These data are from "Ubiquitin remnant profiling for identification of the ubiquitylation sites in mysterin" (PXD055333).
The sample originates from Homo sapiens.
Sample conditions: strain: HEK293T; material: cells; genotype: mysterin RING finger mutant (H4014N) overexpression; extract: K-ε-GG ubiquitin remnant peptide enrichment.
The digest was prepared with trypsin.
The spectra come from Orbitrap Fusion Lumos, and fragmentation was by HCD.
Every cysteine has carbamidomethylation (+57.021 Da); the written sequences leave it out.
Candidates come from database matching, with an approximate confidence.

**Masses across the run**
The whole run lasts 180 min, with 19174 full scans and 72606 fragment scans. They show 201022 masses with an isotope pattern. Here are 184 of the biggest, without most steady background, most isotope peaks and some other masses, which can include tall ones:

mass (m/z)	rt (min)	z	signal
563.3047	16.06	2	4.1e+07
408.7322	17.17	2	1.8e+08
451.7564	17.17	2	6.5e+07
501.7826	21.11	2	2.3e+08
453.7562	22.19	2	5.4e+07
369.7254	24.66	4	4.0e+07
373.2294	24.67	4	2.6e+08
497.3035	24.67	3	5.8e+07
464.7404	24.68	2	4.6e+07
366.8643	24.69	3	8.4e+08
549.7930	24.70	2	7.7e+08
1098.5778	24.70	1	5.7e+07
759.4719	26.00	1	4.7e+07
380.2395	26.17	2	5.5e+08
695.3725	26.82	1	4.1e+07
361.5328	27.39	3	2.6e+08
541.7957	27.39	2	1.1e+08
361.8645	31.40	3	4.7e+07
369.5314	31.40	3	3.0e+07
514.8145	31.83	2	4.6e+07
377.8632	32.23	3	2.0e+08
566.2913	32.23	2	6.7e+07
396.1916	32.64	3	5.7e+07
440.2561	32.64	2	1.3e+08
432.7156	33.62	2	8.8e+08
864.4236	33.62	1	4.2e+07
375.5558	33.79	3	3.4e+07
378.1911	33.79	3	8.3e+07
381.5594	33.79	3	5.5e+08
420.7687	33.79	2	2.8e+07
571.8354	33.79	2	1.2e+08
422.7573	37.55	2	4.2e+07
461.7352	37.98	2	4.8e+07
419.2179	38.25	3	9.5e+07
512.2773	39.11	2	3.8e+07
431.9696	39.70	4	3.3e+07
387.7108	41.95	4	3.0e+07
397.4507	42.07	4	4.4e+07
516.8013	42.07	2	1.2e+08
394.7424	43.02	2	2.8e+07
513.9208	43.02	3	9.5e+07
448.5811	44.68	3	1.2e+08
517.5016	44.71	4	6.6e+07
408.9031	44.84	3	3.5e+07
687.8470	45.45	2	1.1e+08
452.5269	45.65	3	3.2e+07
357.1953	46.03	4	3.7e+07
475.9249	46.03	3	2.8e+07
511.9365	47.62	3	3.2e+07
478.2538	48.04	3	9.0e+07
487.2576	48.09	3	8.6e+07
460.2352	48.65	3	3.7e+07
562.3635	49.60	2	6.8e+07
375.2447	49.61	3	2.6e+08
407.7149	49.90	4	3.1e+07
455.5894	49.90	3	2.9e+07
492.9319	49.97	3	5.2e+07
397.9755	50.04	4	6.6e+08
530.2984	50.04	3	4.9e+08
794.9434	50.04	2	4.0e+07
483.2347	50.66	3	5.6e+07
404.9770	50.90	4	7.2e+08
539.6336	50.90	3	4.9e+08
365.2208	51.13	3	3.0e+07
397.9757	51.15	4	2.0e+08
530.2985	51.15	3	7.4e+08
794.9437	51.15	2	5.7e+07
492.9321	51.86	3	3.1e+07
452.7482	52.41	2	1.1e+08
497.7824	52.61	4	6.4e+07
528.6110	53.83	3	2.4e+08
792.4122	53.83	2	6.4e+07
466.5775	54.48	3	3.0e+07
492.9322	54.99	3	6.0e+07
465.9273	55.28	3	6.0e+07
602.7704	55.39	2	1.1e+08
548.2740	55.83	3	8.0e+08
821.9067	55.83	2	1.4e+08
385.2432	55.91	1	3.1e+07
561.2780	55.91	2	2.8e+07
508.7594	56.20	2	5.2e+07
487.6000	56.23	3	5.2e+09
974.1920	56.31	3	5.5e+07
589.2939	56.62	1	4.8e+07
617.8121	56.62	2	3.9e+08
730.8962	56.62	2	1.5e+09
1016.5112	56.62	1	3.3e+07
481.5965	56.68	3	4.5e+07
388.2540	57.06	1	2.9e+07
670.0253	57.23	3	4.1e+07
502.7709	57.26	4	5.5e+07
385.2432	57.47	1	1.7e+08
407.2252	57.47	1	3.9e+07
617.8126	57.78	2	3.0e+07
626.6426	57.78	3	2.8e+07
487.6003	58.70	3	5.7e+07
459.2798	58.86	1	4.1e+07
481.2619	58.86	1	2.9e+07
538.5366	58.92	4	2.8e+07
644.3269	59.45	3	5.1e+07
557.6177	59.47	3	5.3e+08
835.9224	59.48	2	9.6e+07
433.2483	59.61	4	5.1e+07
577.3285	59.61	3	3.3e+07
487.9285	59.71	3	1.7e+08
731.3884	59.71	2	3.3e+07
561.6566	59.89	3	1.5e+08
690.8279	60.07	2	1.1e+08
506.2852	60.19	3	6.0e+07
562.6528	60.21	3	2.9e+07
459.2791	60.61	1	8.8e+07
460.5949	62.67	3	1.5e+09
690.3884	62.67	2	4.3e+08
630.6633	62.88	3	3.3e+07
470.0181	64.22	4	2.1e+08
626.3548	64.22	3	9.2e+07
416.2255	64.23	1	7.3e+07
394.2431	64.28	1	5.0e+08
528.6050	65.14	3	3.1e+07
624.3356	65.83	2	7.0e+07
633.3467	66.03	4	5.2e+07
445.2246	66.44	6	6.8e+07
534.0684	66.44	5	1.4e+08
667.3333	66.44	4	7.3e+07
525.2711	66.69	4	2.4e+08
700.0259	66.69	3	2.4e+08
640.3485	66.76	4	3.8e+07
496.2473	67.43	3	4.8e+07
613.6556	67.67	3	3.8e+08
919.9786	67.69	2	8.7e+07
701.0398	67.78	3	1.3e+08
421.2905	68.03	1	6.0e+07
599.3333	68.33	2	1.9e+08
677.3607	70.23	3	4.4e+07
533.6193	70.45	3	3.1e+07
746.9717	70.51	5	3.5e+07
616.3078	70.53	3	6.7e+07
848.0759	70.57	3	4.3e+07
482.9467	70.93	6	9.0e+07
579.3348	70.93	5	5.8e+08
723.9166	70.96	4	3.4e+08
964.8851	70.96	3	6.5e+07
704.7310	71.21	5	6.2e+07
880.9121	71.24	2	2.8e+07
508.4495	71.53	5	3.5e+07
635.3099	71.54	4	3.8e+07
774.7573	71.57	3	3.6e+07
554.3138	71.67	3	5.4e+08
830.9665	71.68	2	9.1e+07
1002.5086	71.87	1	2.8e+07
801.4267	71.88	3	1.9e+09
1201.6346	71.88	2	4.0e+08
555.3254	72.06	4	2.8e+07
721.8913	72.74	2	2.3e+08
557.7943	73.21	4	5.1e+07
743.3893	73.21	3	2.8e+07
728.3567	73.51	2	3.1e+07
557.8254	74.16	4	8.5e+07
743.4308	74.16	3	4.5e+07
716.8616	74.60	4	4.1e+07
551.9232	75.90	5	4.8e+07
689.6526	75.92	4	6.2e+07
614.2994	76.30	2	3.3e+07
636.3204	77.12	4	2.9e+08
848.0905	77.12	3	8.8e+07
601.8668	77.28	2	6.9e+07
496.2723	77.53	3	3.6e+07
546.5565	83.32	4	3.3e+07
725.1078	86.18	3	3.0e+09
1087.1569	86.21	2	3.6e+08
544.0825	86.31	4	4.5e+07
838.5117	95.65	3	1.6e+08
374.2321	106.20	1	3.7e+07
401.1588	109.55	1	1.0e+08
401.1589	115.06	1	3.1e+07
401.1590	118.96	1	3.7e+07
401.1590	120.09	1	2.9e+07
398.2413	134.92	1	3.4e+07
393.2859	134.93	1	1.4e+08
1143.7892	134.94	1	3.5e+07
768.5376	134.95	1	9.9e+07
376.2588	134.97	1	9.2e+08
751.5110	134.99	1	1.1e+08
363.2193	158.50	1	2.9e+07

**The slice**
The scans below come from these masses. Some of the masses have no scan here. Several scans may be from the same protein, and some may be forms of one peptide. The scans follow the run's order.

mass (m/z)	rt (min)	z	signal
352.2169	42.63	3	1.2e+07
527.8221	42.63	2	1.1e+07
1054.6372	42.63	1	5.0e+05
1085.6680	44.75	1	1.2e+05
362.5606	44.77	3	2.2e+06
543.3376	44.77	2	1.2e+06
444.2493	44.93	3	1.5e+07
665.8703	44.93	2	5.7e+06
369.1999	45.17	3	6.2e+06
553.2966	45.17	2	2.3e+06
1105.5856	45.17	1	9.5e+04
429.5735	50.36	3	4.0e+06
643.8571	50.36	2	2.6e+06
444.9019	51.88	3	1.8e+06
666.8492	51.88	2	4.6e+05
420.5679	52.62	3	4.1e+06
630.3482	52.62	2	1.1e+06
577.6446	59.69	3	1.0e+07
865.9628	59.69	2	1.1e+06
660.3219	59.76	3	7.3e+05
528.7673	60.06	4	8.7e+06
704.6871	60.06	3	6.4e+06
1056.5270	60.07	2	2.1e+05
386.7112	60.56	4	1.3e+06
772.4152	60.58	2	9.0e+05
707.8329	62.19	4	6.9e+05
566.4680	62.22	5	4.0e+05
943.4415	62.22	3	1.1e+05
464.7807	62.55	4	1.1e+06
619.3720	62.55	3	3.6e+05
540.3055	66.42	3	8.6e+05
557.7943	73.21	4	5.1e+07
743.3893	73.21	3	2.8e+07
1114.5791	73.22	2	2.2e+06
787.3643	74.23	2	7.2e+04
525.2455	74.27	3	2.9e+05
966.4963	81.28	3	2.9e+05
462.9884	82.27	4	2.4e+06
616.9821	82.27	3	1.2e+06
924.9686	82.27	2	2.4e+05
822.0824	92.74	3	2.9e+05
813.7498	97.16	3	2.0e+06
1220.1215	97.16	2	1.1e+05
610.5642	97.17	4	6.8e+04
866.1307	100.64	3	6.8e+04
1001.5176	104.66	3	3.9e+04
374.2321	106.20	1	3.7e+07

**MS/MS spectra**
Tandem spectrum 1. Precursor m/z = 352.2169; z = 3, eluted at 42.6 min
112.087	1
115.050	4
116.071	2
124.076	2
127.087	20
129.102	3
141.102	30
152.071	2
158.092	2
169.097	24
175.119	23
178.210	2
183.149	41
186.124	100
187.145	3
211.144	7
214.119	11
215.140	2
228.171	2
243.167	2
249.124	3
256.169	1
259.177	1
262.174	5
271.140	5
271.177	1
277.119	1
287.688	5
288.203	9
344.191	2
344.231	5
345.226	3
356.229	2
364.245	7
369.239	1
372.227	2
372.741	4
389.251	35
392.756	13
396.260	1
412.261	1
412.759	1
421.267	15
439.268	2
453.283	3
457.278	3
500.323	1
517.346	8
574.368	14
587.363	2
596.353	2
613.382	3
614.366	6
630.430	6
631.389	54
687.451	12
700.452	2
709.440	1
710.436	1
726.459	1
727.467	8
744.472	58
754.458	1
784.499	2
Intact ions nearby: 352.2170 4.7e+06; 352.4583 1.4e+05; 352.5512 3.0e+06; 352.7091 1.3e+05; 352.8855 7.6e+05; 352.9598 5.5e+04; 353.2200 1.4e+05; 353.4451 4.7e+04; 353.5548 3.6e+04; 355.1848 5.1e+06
Sequence: NVPLK(+114.04)TIR (99%)
Fragment assignments:
- 186.124: a2
- 744.472: y5
- 631.389: y4
- 183.149: internal-PL-CO
- 389.251: y3
- 175.119: y1
- 421.267: y6^2
- 214.119: b2
- 288.203: y2
- 211.144: internal-PL
- 614.366: y4-NH3
- 372.741: y5^2
- 453.283: internal-PLK(+114.04)
- 187.145: internal-TI-CO
- 613.382: y4-H2O
- 457.278: internal-LK(+114.04)T
- 158.092: y1-NH3
- 215.140: internal-TI
- 356.229: internal-LK(+114.04)
- 372.227: y3-NH3
- 344.191: internal-K(+114.04)T
- 439.268: internal-LK(+114.04)T-H2O
- 726.459: y5-H2O
- 271.177: y2-NH3
- 412.261: y6-H2O^2
- 112.087: R-NH3 immonium

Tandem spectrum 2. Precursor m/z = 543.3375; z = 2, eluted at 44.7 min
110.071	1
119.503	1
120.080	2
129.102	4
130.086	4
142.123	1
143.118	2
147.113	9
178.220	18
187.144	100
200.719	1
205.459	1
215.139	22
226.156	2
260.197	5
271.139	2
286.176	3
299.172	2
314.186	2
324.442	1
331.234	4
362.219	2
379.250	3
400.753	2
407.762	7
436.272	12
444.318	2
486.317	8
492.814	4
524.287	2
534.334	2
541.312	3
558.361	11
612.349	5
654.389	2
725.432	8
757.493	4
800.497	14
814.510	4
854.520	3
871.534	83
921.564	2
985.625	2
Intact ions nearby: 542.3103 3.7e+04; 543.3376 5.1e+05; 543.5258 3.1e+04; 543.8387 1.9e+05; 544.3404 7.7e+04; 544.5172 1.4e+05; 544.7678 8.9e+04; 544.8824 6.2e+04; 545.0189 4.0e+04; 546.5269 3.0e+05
Sequence: TIAK(+114.04)NLALK (99%)
Fragment assignments:
- 187.144: a2
- 871.534: y7
- 215.139: b2
- 800.497: y6
- 436.272: y7^2
- 558.361: y5
- 147.113: y1
- 260.197: y2
- 129.102: y1-H2O
- 331.234: y3
- 130.086: y1-NH3
- 492.814: y8^2
- 541.312: internal-IAK(+114.04)N
- 286.176: b3
- 444.318: y4
- 299.172: internal-NLA
- 534.334: precursor-H2O^2
- 400.753: y6^2

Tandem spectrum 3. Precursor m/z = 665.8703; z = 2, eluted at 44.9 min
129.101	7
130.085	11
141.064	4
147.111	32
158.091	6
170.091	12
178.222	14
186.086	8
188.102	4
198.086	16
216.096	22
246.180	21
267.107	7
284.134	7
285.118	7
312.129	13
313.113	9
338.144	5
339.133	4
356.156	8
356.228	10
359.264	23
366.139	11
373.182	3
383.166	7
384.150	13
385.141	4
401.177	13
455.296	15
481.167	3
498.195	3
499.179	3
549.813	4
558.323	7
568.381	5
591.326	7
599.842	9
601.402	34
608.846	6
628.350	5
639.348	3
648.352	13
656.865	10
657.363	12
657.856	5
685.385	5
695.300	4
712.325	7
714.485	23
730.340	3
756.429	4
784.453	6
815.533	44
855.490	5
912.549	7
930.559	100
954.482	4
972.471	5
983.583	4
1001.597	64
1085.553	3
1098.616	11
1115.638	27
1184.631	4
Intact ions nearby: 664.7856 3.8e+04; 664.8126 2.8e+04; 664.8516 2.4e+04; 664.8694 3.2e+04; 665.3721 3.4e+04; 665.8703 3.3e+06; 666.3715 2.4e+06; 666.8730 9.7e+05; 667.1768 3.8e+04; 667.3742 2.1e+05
Sequence: GGTNADTIK(+114.04)LVK (99%)
Fragment assignments:
- 930.559: y7
- 1001.597: y8
- 815.533: y6
- 601.402: y4
- 147.111: y1
- 1115.638: y9
- 359.264: y3
- 714.485: y5
- 216.096: b3
- 246.180: y2
- 198.086: b3-H2O
- 455.296: internal-K(+114.04)LV
- 312.129: b4-H2O
- 401.177: b5
- 384.150: b5-NH3
- 657.363: precursor-H2O^2+i
- 130.085: y1-NH3
- 1098.616: y9-NH3
- 356.228: internal-IK(+114.04)
- 656.865: precursor-H2O^2
- 599.842: y10-H2O^2
- 313.113: b4-NH3
- 186.086: internal-NA
- 383.166: b5-H2O
- 558.323: y9^2
- 129.101: y1-H2O
- 912.549: y7-H2O
- 712.325: b8-H2O
- 608.846: y10^2
- 158.091: internal-NA-CO
- 972.471: b9
- 628.350: y11-H2O^2
- 568.381: internal-IK(+114.04)LV
- 188.102: a3
- 549.813: y9-NH3^2
- 983.583: y8-H2O
- 1184.631: b11
- 373.182: a5
- 730.340: b8
- 498.195: b6-H2O
- 1085.553: b10
- 499.179: b6-NH3

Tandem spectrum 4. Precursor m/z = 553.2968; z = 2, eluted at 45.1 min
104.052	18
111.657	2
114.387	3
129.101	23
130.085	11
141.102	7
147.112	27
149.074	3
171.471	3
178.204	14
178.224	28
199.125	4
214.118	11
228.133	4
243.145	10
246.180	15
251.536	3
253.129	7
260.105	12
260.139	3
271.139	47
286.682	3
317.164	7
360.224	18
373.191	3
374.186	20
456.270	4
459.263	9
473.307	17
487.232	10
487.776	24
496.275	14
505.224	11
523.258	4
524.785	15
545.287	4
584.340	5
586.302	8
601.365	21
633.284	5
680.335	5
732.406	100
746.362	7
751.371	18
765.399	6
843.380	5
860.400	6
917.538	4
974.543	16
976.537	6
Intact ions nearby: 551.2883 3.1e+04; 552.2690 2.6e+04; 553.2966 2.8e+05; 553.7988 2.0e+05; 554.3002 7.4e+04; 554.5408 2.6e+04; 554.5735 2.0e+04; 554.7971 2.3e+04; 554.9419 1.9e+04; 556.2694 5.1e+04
Sequence: MK(+114.04)MQLNVK (99%)
Fragment assignments:
- 732.406: y6
- 147.112: y1
- 487.776: y7^2
- 129.101: y1-H2O
- 601.365: y5
- 374.186: b2
- 360.224: y3
- 104.052: M immonium
- 473.307: y4
- 974.543: y7
- 246.180: y2
- 260.105: internal-MQ
- 130.085: y1-NH3
- 214.118: internal-NV
- 505.224: b3
- 487.232: internal-MQLN
- 746.362: b5
- 843.380: b6-NH3
- 633.284: b4
- 584.340: y5-NH3
- 228.133: internal-LN
- 373.191: internal-MQL

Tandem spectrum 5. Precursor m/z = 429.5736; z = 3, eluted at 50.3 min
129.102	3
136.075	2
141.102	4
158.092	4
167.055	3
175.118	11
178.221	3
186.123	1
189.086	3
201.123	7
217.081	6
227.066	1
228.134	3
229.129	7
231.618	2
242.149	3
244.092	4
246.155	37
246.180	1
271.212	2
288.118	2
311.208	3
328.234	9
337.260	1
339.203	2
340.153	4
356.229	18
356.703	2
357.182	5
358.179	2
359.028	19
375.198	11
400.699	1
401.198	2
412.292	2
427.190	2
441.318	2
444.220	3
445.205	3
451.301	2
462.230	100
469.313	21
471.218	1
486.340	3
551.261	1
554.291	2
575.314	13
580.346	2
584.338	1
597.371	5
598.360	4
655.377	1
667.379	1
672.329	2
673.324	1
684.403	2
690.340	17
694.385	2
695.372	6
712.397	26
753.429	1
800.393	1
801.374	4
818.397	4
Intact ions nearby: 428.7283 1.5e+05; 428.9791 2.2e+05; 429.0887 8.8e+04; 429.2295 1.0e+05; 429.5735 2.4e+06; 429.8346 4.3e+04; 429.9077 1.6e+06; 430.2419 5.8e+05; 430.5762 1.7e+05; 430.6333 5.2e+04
Sequence: K(+114.04)LLQDISEAR (99%)
Fragment assignments:
- 462.230: y4
- 246.155: y2
- 712.397: b5
- 469.313: b3
- 356.229: b2
- 690.340: y6
- 575.314: y5
- 375.198: y3
- 175.118: y1
- 328.234: a2
- 229.129: y2-NH3
- 201.123: internal-IS
- 695.372: b5-NH3
- 217.081: internal-SE
- 597.371: b4
- 818.397: y7
- 158.092: y1-NH3
- 244.092: internal-QD
- 801.374: y7-NH3
- 445.205: y4-NH3
- 189.086: internal-SE-CO
- 242.149: internal-LQ
- 444.220: y4-H2O
- 339.203: b2-NH3
- 694.385: b5-H2O
- 580.346: b4-NH3
- 441.318: a3
- 231.618: y4^2
- 684.403: a5
- 451.301: b3-H2O
- 672.329: y6-H2O
- 288.118: internal-SEA
- 356.703: b5^2
- 400.699: y7-H2O^2
- 800.393: y7-H2O

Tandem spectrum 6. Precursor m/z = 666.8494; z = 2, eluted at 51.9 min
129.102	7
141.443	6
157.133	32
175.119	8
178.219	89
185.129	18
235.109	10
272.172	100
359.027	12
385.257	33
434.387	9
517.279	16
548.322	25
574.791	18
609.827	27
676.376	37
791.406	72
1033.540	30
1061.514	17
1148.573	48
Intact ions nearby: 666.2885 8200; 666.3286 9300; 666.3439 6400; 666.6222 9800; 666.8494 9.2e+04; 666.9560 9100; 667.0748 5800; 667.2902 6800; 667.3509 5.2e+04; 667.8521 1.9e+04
Sequence: ALDK(+114.04)DQYLPR (99%)
Fragment assignments:
- 272.172: y2
- 791.406: y6
- 1148.573: y8
- 676.376: y5
- 385.257: y3
- 157.133: a2
- 1033.540: y7
- 548.322: y4
- 574.791: y8^2
- 185.129: b2
- 1061.514: b8
- 517.279: y7^2
- 175.119: y1

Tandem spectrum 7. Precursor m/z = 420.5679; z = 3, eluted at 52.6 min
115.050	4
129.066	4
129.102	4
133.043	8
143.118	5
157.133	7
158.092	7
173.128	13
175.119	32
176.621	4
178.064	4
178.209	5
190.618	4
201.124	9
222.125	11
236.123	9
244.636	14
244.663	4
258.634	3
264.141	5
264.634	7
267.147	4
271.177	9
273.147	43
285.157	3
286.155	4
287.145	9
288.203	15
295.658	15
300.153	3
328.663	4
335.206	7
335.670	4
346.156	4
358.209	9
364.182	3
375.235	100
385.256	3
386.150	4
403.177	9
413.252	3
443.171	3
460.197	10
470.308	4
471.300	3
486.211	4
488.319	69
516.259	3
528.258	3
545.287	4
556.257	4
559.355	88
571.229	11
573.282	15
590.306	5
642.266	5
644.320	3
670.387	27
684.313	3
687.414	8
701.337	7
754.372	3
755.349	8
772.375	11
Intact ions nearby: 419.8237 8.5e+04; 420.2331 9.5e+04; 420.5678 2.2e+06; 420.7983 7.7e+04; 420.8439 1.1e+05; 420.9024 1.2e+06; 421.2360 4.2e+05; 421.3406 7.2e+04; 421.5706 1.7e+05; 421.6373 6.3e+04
Sequence: CK(+114.04)GLQALSLR (99%)
Fragment assignments:
- 375.235: y3
- 559.355: y5
- 488.319: y4
- 175.119: y1
- 670.387: y6-NH3
- 573.282: b4
- 288.203: y2
- 173.128: internal-LS-CO
- 772.375: b6
- 460.197: b3
- 358.209: y3-NH3
- 201.124: internal-LS
- 271.177: y2-NH3
- 287.145: b4^2
- 403.177: b2
- 687.414: y6
- 133.043: a1
- 755.349: b6-NH3
- 701.337: b5
- 158.092: y1-NH3
- 335.206: y6-H2O^2
- 545.287: a4
- 470.308: y4-H2O
- 386.150: b2-NH3
- 244.663: y4^2
- 556.257: b4-NH3
- 413.252: internal-K(+114.04)GL
- 684.313: b5-NH3
- 443.171: b3-NH3
- 754.372: b6-H2O

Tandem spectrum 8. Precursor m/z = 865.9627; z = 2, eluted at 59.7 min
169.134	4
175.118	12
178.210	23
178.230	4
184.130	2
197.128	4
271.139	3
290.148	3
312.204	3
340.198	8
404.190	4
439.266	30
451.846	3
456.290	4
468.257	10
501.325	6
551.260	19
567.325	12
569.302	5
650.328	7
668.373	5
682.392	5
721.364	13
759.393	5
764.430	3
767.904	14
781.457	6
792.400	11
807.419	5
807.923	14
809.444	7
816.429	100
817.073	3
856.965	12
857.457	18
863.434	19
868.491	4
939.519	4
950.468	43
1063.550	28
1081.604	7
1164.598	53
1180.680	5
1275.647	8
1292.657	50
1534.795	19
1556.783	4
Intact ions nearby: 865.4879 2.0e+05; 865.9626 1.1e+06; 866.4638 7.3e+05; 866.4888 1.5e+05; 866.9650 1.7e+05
Sequence: VPK(+114.04)QTLSAAAVFNDR (99%)
Fragment assignments:
- 816.429: y14^2
- 1164.598: y11
- 1292.657: y12
- 950.468: y9
- 439.266: b3
- 1063.550: y10
- 1534.795: y13
- 551.260: y4
- 863.434: y8
- 857.457: precursor-NH3^2
- 807.923: y14-NH3^2
- 767.904: y13^2
- 721.364: y6
- 175.118: y1
- 567.325: b4
- 856.965: precursor-H2O^2
- 792.400: y7
- 468.257: internal-PK(+114.04)Q
- 340.198: internal-PK(+114.04)
- 1275.647: y12-NH3
- 650.328: y5
- 1081.604: b10
- 781.457: b6
- 668.373: b5
- 682.392: internal-PK(+114.04)QTL
- 759.393: y13-NH3^2
- 569.302: internal-PK(+114.04)QT
- 1180.680: b11
- 807.419: y14-H2O^2
- 404.190: y3
- 169.134: a2
- 868.491: b7
- 939.519: b8
- 1556.783: b14
- 197.128: b2
- 290.148: y2
- 764.430: b6-NH3
- 312.204: internal-PK(+114.04)-CO

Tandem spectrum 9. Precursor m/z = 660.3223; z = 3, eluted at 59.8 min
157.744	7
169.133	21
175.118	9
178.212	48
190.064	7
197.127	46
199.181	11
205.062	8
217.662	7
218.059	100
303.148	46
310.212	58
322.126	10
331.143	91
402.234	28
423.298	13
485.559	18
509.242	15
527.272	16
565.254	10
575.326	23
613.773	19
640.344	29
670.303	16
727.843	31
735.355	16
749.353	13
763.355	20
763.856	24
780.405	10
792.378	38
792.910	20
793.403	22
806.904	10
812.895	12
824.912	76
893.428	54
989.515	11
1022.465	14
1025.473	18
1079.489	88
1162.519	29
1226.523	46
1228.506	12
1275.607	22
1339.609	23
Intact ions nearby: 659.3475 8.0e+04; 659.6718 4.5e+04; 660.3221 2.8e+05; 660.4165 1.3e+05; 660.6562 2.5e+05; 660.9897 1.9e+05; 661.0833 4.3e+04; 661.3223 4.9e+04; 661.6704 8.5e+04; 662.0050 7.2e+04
Sequence: CGIPVIIM(+15.99)GETGCGK(+114.04)TR (99%)
Fragment assignments:
- 218.059: b2
- 331.143: b3
- 1079.489: y9
- 824.912: y14^2
- 310.212: internal-IPV
- 893.428: y7
- 1226.523: y10
- 303.148: a3
- 197.127: internal-PV
- 792.378: y6
- 1162.519: y10-CH4SO
- 640.344: b6
- 1339.609: y11
- 575.326: y4
- 1275.607: y11-CH4SO
- 169.133: internal-PV-CO
- 792.910: y14-CH4SO^2
- 613.773: y10^2
- 670.303: y11^2
- 527.272: b5
- 735.355: y5
- 1022.465: y8
- 423.298: internal-IPVI
- 175.118: y1
- 205.062: internal-M(+15.99)G
- 190.064: a2

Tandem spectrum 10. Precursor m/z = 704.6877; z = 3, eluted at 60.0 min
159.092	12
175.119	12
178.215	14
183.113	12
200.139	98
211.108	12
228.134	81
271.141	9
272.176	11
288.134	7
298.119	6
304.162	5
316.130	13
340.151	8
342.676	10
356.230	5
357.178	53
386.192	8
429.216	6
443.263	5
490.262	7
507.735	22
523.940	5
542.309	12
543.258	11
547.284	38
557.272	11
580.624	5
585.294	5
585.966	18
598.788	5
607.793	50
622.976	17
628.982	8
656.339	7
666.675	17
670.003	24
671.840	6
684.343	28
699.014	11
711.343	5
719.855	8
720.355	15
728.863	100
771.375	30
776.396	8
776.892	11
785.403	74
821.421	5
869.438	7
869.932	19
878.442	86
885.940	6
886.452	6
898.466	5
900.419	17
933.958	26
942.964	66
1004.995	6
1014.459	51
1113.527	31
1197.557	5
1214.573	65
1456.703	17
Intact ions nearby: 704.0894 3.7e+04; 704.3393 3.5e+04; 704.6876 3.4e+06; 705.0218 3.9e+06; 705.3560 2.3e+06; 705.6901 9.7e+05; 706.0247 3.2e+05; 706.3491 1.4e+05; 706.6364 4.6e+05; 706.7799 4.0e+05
Sequence: NLEWLK(+114.04)TVNESHGSVER (99%)
Fragment assignments:
- 728.863: y12^2
- 200.139: a2
- 878.442: y14^2
- 228.134: b2
- 785.403: y13^2
- 942.964: y15^2
- 1214.573: y11
- 357.178: b3
- 1014.459: y9
- 607.793: y11^2
- 547.284: y5
- 1113.527: y10
- 771.375: y7
- 684.343: y6
- 933.958: y15-H2O^2
- 507.735: y9^2
- 869.932: y14-NH3^2
- 585.966: y14^3
- 900.419: y8
- 666.675: y16^3
- 1456.703: y12
- 720.355: y12-NH3^2
- 316.130: internal-EW
- 211.108: b2-NH3
- 542.309: internal-WLK(+114.04)
- 159.092: W immonium
- 175.119: y1
- 699.014: precursor-NH3^3
- 543.258: b4
- 557.272: y10^2
- 776.892: y13-NH3^2
- 342.676: y6^2
- 776.396: y13-H2O^2
- 719.855: y12-H2O^2
- 340.151: b3-NH3
- 386.192: y7^2
- 628.982: y15^3
- 656.339: b5
- 490.262: y4
- 288.134: internal-EW-CO
- 869.438: y14-H2O^2
- 429.216: internal-LEW
- 298.119: internal-EW-H2O
- 356.230: internal-LK(+114.04)
- 443.263: internal-K(+114.04)TV
- 598.788: y11-H2O^2
- 304.162: y2
- 1197.557: y11-NH3

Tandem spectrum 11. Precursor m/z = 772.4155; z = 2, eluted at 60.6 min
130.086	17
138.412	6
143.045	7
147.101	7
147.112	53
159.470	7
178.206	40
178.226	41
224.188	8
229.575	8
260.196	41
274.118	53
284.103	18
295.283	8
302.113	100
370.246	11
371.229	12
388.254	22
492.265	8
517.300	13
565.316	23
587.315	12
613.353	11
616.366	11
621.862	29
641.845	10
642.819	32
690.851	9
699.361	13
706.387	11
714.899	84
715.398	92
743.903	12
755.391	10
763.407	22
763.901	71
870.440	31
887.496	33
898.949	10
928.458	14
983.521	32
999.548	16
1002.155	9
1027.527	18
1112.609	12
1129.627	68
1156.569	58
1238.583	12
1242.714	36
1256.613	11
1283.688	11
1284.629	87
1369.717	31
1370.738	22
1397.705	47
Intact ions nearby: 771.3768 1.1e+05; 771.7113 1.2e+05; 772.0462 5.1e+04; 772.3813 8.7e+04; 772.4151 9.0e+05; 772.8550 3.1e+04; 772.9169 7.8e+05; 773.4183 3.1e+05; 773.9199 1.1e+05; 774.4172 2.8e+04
Sequence: DWIK(+114.04)DRVEQIK (98%)
Fragment assignments:
- 302.113: b2
- 715.398: y10^2+i
- 1284.629: b9
- 714.899: y10^2
- 763.901: precursor-NH3^2
- 1129.627: y8
- 1156.569: b8
- 274.118: a2
- 147.112: y1
- 1397.705: b10
- 260.196: y2
- 1242.714: y9
- 887.496: y7
- 642.819: b9^2
- 1369.717: a10
- 621.862: y9^2
- 565.316: y8^2
- 388.254: y3
- 763.407: precursor-H2O^2
- 1027.527: b7
- 284.103: b2-H2O
- 130.086: y1-NH3
- 928.458: b6
- 699.361: b10^2
- 517.300: y4
- 1112.609: y8-NH3
- 371.229: y3-NH3
- 706.387: y10-NH3^2
- 613.353: y9-NH3^2
- 616.366: y5
- 370.246: y3-H2O
- 690.851: b10-NH3^2

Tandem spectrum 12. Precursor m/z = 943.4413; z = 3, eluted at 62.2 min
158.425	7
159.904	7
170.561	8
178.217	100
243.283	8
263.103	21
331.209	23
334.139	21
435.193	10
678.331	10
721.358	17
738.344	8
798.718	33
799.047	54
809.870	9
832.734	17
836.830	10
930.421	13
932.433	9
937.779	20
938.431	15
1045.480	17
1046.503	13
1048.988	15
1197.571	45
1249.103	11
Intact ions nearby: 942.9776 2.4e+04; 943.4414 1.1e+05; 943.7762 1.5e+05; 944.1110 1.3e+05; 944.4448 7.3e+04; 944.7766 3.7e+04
Sequence: DFATPSLHTSDQSPGK(+114.04)HMVTMDGVR (90%)
Fragment assignments:
- 1197.571: y21^2
- 331.209: y3
- 334.139: b3
- 263.103: b2
- 937.779: precursor-NH3^3
- 721.358: y12^2
- 1045.480: y9
- 1048.988: y18^2
- 435.193: b4
- 678.331: y6

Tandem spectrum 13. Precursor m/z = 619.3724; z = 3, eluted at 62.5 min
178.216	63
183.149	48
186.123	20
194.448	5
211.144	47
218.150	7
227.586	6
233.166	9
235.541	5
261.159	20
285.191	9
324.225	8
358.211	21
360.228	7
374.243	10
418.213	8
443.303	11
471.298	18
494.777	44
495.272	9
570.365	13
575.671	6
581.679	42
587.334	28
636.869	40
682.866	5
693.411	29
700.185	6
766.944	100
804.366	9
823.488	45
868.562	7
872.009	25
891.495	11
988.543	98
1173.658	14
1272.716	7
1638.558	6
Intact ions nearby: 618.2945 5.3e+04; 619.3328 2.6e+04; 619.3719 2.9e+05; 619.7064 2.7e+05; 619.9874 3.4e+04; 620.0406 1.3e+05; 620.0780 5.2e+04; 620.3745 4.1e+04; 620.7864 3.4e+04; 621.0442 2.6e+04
Sequence: IPLFLVGKPGSSK(+114.04)SLAK (95%)
Fragment assignments:
- 766.944: y14^2
- 988.543: y9
- 183.149: a2
- 211.144: b2
- 823.488: y15^2
- 494.777: y9^2
- 581.679: y16^3
- 636.869: y12^2
- 693.411: y13^2
- 587.334: y11^2
- 872.009: y16^2
- 358.211: internal-PLF
- 261.159: internal-LF
- 186.123: internal-GK
- 471.298: b4
- 1173.658: y11
- 570.365: internal-PLFLV
- 443.303: a4
- 891.495: y8
- 374.243: internal-LFL
- 285.191: internal-VGK
- 233.166: internal-LF-CO
- 324.225: b3
- 360.228: internal-FLV
- 1272.716: y12
- 218.150: y2
- 868.562: b8

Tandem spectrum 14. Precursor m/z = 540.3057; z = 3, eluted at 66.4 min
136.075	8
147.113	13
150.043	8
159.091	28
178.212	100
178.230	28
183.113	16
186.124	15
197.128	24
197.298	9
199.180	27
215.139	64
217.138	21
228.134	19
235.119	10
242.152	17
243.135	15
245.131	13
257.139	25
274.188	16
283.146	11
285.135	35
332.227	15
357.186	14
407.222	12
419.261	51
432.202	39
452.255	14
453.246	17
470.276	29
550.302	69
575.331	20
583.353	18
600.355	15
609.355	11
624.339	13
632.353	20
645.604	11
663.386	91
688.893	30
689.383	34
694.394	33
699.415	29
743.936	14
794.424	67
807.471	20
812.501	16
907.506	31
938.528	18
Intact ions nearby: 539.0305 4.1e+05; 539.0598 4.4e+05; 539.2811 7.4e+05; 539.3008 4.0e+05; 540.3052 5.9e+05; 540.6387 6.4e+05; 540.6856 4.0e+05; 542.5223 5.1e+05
Sequence: ELLNK(+114.04)LMLMSGKK (99%)
Fragment assignments:
- 663.386: y6
- 550.302: y5
- 794.424: y7
- 215.139: a2
- 419.261: y4
- 694.394: b5-H2O
- 907.506: y8
- 688.893: y11^2
- 470.276: internal-LNK(+114.04)
- 217.138: internal-LM-CO
- 575.331: y9^2
- 807.471: b6-H2O
- 632.353: y10^2
- 228.134: internal-LN
- 583.353: internal-LLNK(+114.04)
- 938.528: b7-H2O
- 600.355: internal-K(+114.04)LML
- 243.135: b2
- 186.124: internal-GK
- 332.227: y3
- 452.255: b4-H2O
- 357.186: internal-NK(+114.04)
- 147.113: y1
- 245.131: internal-LM

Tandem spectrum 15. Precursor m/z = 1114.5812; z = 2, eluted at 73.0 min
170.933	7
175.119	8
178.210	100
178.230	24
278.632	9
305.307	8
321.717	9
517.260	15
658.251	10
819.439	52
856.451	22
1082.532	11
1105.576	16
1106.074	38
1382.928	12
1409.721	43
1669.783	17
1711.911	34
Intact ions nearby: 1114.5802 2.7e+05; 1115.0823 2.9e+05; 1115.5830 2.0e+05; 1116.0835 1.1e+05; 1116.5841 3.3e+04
Sequence: VTCRPPK(+114.04)EVIDMELSALR (90%)
Fragment assignments:
- 819.439: y7
- 1409.721: b11
- 1106.074: precursor-NH3^2
- 1711.911: y14
- 856.451: y14^2
- 1669.783: b13
- 1105.576: precursor-H2O^2
- 517.260: b4
- 1082.532: b8
- 175.119: y1

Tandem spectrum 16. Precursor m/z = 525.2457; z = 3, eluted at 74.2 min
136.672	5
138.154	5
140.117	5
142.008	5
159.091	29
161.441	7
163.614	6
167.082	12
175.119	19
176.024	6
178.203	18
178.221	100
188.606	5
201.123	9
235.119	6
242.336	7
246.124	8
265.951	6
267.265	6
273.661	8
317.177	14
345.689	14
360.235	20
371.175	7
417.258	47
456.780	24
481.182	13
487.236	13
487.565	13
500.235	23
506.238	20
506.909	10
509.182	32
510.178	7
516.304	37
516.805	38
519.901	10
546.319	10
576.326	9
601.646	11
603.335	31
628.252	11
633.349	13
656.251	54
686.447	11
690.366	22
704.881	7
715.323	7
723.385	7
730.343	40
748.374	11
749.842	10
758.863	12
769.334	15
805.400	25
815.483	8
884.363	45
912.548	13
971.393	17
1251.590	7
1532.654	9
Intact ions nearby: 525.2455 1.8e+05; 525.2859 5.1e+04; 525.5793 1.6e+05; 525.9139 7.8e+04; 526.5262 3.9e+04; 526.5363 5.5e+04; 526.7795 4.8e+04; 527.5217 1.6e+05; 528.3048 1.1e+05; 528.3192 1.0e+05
Sequence: (-17.03)-QMEHFLDSWK(+114.04)R (99%)
Fragment assignments:
- 656.251: b5
- 417.258: y2
- 884.363: b7
- 509.182: b4
- 603.335: y3
- 159.091: W immonium
- 805.400: y5
- 690.366: y4
- 175.119: y1
- 971.393: b8
- 769.334: b6
- 345.689: y4^2
- 628.252: a5

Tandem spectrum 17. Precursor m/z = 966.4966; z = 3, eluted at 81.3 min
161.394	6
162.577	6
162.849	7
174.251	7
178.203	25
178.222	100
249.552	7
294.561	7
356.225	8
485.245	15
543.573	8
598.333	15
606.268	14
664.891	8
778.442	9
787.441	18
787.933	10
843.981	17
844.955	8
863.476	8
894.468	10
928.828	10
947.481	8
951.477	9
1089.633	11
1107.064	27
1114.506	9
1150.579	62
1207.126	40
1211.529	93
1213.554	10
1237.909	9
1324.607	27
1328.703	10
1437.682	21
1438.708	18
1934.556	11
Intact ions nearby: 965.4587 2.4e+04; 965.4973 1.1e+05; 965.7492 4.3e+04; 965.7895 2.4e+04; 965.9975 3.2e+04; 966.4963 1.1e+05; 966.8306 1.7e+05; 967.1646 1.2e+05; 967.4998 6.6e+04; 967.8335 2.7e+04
Sequence: GGQK(+114.04)ISPDTVLHLILPESPGSHEESR (60%)
Fragment assignments:
- 1211.529: y11
- 1150.579: y21^2
- 1207.126: y22^2
- 1324.607: y12
- 1107.064: y20^2
- 1437.682: y13
- 787.441: b14^2
- 843.981: b15^2
- 598.333: b5
- 485.245: b4
- 606.268: y11^2
- 778.442: b14-H2O^2

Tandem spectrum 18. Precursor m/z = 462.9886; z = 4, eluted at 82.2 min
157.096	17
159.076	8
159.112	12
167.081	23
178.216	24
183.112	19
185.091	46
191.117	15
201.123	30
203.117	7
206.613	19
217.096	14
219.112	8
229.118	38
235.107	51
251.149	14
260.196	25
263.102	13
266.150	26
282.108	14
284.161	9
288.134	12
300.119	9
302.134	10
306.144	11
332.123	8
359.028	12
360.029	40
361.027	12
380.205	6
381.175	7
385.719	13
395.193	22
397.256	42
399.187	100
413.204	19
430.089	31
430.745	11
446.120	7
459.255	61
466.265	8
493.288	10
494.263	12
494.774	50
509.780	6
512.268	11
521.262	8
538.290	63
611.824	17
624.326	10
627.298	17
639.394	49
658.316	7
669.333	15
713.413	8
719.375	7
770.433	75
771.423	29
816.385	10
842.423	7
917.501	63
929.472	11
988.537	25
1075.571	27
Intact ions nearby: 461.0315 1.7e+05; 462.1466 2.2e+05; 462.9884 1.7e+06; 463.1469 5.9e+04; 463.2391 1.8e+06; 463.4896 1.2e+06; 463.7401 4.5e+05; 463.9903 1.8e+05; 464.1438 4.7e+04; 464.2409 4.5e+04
Sequence: LDPSVDFSAFMK(+114.04)HLK (99%)
Fragment assignments:
- 399.187: internal-DPSV
- 770.433: y5
- 917.501: y6
- 538.290: y8^2
- 459.255: y6^2
- 235.107: internal-FS
- 494.774: y7^2
- 639.394: y4
- 185.091: internal-PS
- 397.256: y3
- 229.118: b2
- 201.123: a2
- 1075.571: y8
- 266.150: internal-PSV-H2O
- 988.537: y7
- 260.196: y2
- 167.081: internal-PS-H2O
- 395.193: b4-H2O
- 413.204: b4
- 157.096: internal-PS-CO
- 611.824: y9^2
- 627.298: b6
- 669.333: y10^2
- 191.117: internal-AF-CO
- 282.108: internal-DPS-H2O
- 251.149: internal-HL
- 217.096: internal-FS-H2O
- 385.719: y5^2
- 263.102: internal-DF
- 494.263: b5-H2O
- 288.134: internal-FSA-H2O
- 306.144: internal-FSA
- 512.268: b5
- 624.326: internal-MK(+114.04)HL
- 302.134: internal-SVD
- 493.288: internal-K(+114.04)HL
- 284.161: internal-PSV
- 300.119: internal-DPS
- 219.112: internal-AF
- 159.076: internal-SA
- 658.316: internal-FMK(+114.04)H
- 380.205: internal-K(+114.04)H

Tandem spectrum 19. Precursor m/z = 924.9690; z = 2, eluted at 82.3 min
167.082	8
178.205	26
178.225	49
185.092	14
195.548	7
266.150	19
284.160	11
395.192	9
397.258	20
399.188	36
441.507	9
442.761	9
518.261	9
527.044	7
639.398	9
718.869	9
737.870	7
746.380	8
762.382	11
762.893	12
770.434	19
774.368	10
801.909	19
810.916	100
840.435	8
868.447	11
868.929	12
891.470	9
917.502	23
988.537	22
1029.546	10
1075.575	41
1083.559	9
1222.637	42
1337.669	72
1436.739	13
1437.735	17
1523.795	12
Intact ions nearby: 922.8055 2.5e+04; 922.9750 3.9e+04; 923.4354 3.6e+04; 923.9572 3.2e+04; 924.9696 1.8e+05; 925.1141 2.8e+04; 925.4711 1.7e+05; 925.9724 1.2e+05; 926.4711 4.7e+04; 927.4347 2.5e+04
The same neutral mass as scan 18, in a different charge state and at about the same time. Recurring here: that scan's y3, y4, y5, y6, y7 and y8.
Sequence: LDPSVDFSAFMK(+114.04)HLK (99%)
Fragment assignments:
- 810.916: y13^2
- 1337.669: y10
- 1222.637: y9
- 1075.575: y8
- 399.188: internal-DPSV
- 917.502: y6
- 988.537: y7
- 397.258: y3
- 770.434: y5
- 801.909: y13-H2O^2
- 266.150: internal-PSV-H2O
- 1437.735: y11+i
- 185.092: internal-PS
- 1436.739: y11
- 284.160: internal-PSV
- 762.382: y12^2
- 774.368: b7
- 718.869: y11^2
- 639.398: y4
- 395.192: b4-H2O
- 167.082: internal-PS-H2O

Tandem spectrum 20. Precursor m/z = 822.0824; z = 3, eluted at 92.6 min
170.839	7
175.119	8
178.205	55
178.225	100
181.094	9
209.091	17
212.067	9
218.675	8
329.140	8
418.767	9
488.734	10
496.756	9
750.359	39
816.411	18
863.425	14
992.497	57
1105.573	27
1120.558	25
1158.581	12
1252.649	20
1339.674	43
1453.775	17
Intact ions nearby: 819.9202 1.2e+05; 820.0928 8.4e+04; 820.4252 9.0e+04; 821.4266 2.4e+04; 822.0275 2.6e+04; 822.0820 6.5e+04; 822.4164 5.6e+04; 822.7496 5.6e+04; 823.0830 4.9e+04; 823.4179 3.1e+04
Sequence: QPPSDAALTMLSFIK(+114.04)SNCTLR (90%)
Fragment assignments:
- 992.497: y7
- 1339.674: y10
- 750.359: y6
- 1105.573: y8
- 1252.649: y9
- 816.411: precursor-NH3^3
- 209.091: b2-NH3
- 863.425: b9-H2O
- 496.756: y7^2
- 175.119: y1

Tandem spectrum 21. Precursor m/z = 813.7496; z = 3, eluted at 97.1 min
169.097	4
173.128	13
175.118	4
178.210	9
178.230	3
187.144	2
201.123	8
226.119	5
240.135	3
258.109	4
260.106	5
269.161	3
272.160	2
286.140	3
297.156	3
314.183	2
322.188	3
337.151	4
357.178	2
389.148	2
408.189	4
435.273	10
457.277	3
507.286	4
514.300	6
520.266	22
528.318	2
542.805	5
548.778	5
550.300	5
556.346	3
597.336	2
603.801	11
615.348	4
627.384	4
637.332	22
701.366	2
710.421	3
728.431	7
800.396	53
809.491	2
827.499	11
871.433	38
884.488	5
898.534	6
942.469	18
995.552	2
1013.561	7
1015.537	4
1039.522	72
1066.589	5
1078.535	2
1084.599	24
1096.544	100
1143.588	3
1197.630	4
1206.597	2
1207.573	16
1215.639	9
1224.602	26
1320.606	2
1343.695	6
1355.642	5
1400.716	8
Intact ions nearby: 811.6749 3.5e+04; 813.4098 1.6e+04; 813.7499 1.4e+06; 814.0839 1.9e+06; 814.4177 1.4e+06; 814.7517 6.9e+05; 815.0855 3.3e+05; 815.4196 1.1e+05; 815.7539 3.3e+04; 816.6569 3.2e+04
Sequence: SLAK(+114.04)TIVADAMQGPAAYSDLFR (99%)
Fragment assignments:
- 1096.544: y10
- 1039.522: y9
- 800.396: y6
- 871.433: y7
- 1224.602: y11
- 1084.599: b10
- 520.266: y9^2
- 637.332: y5
- 942.469: y8
- 1207.573: y11-NH3
- 173.128: a2
- 603.801: y11-H2O^2
- 827.499: b7
- 435.273: y3
- 1215.639: b11
- 201.123: b2
- 1400.716: b13
- 1013.561: b9
- 728.431: b6
- 514.300: b4
- 1343.695: b12
- 898.534: b8
- 1355.642: y12
- 548.778: y10^2
- 550.300: y4
- 260.106: internal-MQ
- 542.805: b10^2
- 226.119: internal-GPA
- 1066.589: b10-H2O
- 258.109: internal-ADA
- 507.286: b9^2
- 615.348: b5
- 175.118: y1
- 169.097: internal-PA
- 1197.630: b11-H2O
- 322.188: y2
- 297.156: internal-GPAA
- 710.421: b6-H2O
- 240.135: internal-PAA
- 286.140: internal-VAD
- 556.346: internal-K(+114.04)TIV
- 457.277: internal-K(+114.04)TI
- 1078.535: y10-H2O
- 272.160: b3
- 314.183: internal-AK(+114.04)
- 1206.597: y11-H2O
- 809.491: b7-H2O
- 597.336: b5-H2O
- 389.148: internal-ADAM
- 995.552: b9-H2O
- 357.178: internal-VADA
- 528.318: internal-LAK(+114.04)T

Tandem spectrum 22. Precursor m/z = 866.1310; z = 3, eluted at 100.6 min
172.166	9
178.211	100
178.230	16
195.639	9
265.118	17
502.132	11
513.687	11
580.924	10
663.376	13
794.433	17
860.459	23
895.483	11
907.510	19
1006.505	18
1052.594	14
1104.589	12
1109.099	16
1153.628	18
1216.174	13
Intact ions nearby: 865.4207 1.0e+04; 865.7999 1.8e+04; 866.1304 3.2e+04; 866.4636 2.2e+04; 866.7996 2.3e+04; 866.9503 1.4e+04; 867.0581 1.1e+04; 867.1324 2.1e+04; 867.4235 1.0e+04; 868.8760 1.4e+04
Compared with scan 14, this peptide measures about 977.48 Da heavier. Recurring here: that scan's y6, y7 and y8.
Sequence: EYSLEEVKELLNK(+114.04)LMLMSGKK (55%); EYSLEEVK(+114.04)ELLNKLMLMSGKK (35%)
The peaks do not settle the modification site.
Fragment assignments, assuming the first:
- 860.459: precursor-NH3^3
- 907.510: y8
- 794.433: y7
- 265.118: a2
- 1109.099: y18^2
- 1052.594: y17^2
- 663.376: y6

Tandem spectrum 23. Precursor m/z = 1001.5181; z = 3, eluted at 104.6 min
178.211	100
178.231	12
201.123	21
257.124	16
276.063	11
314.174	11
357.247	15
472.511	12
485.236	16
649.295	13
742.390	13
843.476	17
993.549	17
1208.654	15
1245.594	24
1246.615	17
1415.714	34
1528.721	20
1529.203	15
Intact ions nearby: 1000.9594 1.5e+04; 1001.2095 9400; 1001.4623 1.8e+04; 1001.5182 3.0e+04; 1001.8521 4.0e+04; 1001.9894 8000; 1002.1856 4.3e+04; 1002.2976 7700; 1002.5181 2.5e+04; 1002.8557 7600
Sequence: DLQQYVSVVVLDEVGLAEDSPK(+114.04)M(+15.99)PLK (60%)
Fragment assignments:
- 1415.714: y12
- 1245.594: y10
- 201.123: a2
- 843.476: y6
- 485.236: b4
- 357.247: y3

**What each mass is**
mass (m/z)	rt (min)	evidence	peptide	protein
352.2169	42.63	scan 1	NVPLK(+114.04)TIR	RNF213
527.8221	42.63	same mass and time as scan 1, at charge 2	NVPLK(+114.04)TIR	RNF213
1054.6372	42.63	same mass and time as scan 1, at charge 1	NVPLK(+114.04)TIR	RNF213
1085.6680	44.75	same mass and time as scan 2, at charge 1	TIAK(+114.04)NLALK	RNF213
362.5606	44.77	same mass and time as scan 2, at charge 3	TIAK(+114.04)NLALK	RNF213
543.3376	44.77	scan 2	TIAK(+114.04)NLALK	RNF213
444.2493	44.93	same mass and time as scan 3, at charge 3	GGTNADTIK(+114.04)LVK	RNF213
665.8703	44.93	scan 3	GGTNADTIK(+114.04)LVK	RNF213
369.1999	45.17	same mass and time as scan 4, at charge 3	MK(+114.04)MQLNVK	RNF213
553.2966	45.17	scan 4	MK(+114.04)MQLNVK	RNF213
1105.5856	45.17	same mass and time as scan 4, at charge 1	MK(+114.04)MQLNVK	RNF213
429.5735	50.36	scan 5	K(+114.04)LLQDISEAR	RNF213
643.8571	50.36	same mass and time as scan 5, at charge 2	K(+114.04)LLQDISEAR	RNF213
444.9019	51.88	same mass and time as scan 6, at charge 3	ALDK(+114.04)DQYLPR	RNF213
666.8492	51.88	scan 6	ALDK(+114.04)DQYLPR	RNF213
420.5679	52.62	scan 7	CK(+114.04)GLQALSLR	RNF213
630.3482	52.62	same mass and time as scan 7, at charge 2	CK(+114.04)GLQALSLR	RNF213
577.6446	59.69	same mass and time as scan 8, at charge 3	VPK(+114.04)QTLSAAAVFNDR	RNF213
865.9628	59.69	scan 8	VPK(+114.04)QTLSAAAVFNDR	RNF213
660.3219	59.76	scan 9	CGIPVIIM(+15.99)GETGCGK(+114.04)TR	RNF213
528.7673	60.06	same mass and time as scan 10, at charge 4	NLEWLK(+114.04)TVNESHGSVER	RNF213
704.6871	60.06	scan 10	NLEWLK(+114.04)TVNESHGSVER	RNF213
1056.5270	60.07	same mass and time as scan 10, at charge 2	NLEWLK(+114.04)TVNESHGSVER	RNF213
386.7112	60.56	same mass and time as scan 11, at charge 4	DWIK(+114.04)DRVEQIK	RNF213
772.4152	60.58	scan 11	DWIK(+114.04)DRVEQIK	RNF213
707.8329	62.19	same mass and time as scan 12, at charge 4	DFATPSLHTSDQSPGK(+114.04)HMVTMDGVR	RNF213
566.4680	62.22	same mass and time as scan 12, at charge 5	DFATPSLHTSDQSPGK(+114.04)HMVTMDGVR	RNF213
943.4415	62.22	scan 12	DFATPSLHTSDQSPGK(+114.04)HMVTMDGVR	RNF213
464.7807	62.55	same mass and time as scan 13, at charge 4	IPLFLVGKPGSSK(+114.04)SLAK	RNF213
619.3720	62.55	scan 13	IPLFLVGKPGSSK(+114.04)SLAK	RNF213
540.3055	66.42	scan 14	ELLNK(+114.04)LMLMSGKK	RNF213
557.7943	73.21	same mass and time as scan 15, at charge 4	VTCRPPK(+114.04)EVIDMELSALR	RNF213
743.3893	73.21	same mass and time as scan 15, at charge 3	VTCRPPK(+114.04)EVIDMELSALR	RNF213
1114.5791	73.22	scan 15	VTCRPPK(+114.04)EVIDMELSALR	RNF213
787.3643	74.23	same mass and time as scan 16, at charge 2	(-17.03)-QMEHFLDSWK(+114.04)R	RNF213
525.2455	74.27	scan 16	(-17.03)-QMEHFLDSWK(+114.04)R	RNF213
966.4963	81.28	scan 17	GGQK(+114.04)ISPDTVLHLILPESPGSHEESR (uncertain)	RNF213, if the peptide is right
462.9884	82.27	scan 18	LDPSVDFSAFMK(+114.04)HLK	RNF213
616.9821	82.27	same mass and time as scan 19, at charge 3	LDPSVDFSAFMK(+114.04)HLK	RNF213
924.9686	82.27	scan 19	LDPSVDFSAFMK(+114.04)HLK	RNF213
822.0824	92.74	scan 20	QPPSDAALTMLSFIK(+114.04)SNCTLR	RNF213
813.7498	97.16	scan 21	SLAK(+114.04)TIVADAMQGPAAYSDLFR	RNF213
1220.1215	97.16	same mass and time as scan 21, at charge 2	SLAK(+114.04)TIVADAMQGPAAYSDLFR	RNF213
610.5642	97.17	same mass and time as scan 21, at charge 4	SLAK(+114.04)TIVADAMQGPAAYSDLFR	RNF213
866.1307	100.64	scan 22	EYSLEEVKELLNK(+114.04)LMLMSGKK (site uncertain)	RNF213
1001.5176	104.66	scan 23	DLQQYVSVVVLDEVGLAEDSPK(+114.04)M(+15.99)PLK (uncertain)	RNF213, if the peptide is right
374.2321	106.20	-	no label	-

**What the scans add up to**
- Scans 1, 2, 3, 4, 5, 6, 7, 8, 9, 10, 11, 12, 13, 14, 15, 16, 18, 19, 20, 21 and 22: 20 peptides of E3 ubiquitin-protein ligase RNF213 (RNF213, Q63HN8). These scans cover residues 1334-1344, 1405-1424, 1479-1493, 1498-1507, 1515-1531, 1579-1599, 1679-1689, 1719-1739, 1969-1983, 2009-2024, 2130-2147, 2261-2285, 2412-2428, 2439-2450, 2741-2749 and 2763-2797 of its 5207 residues. Scans 17 and 23 may belong here too.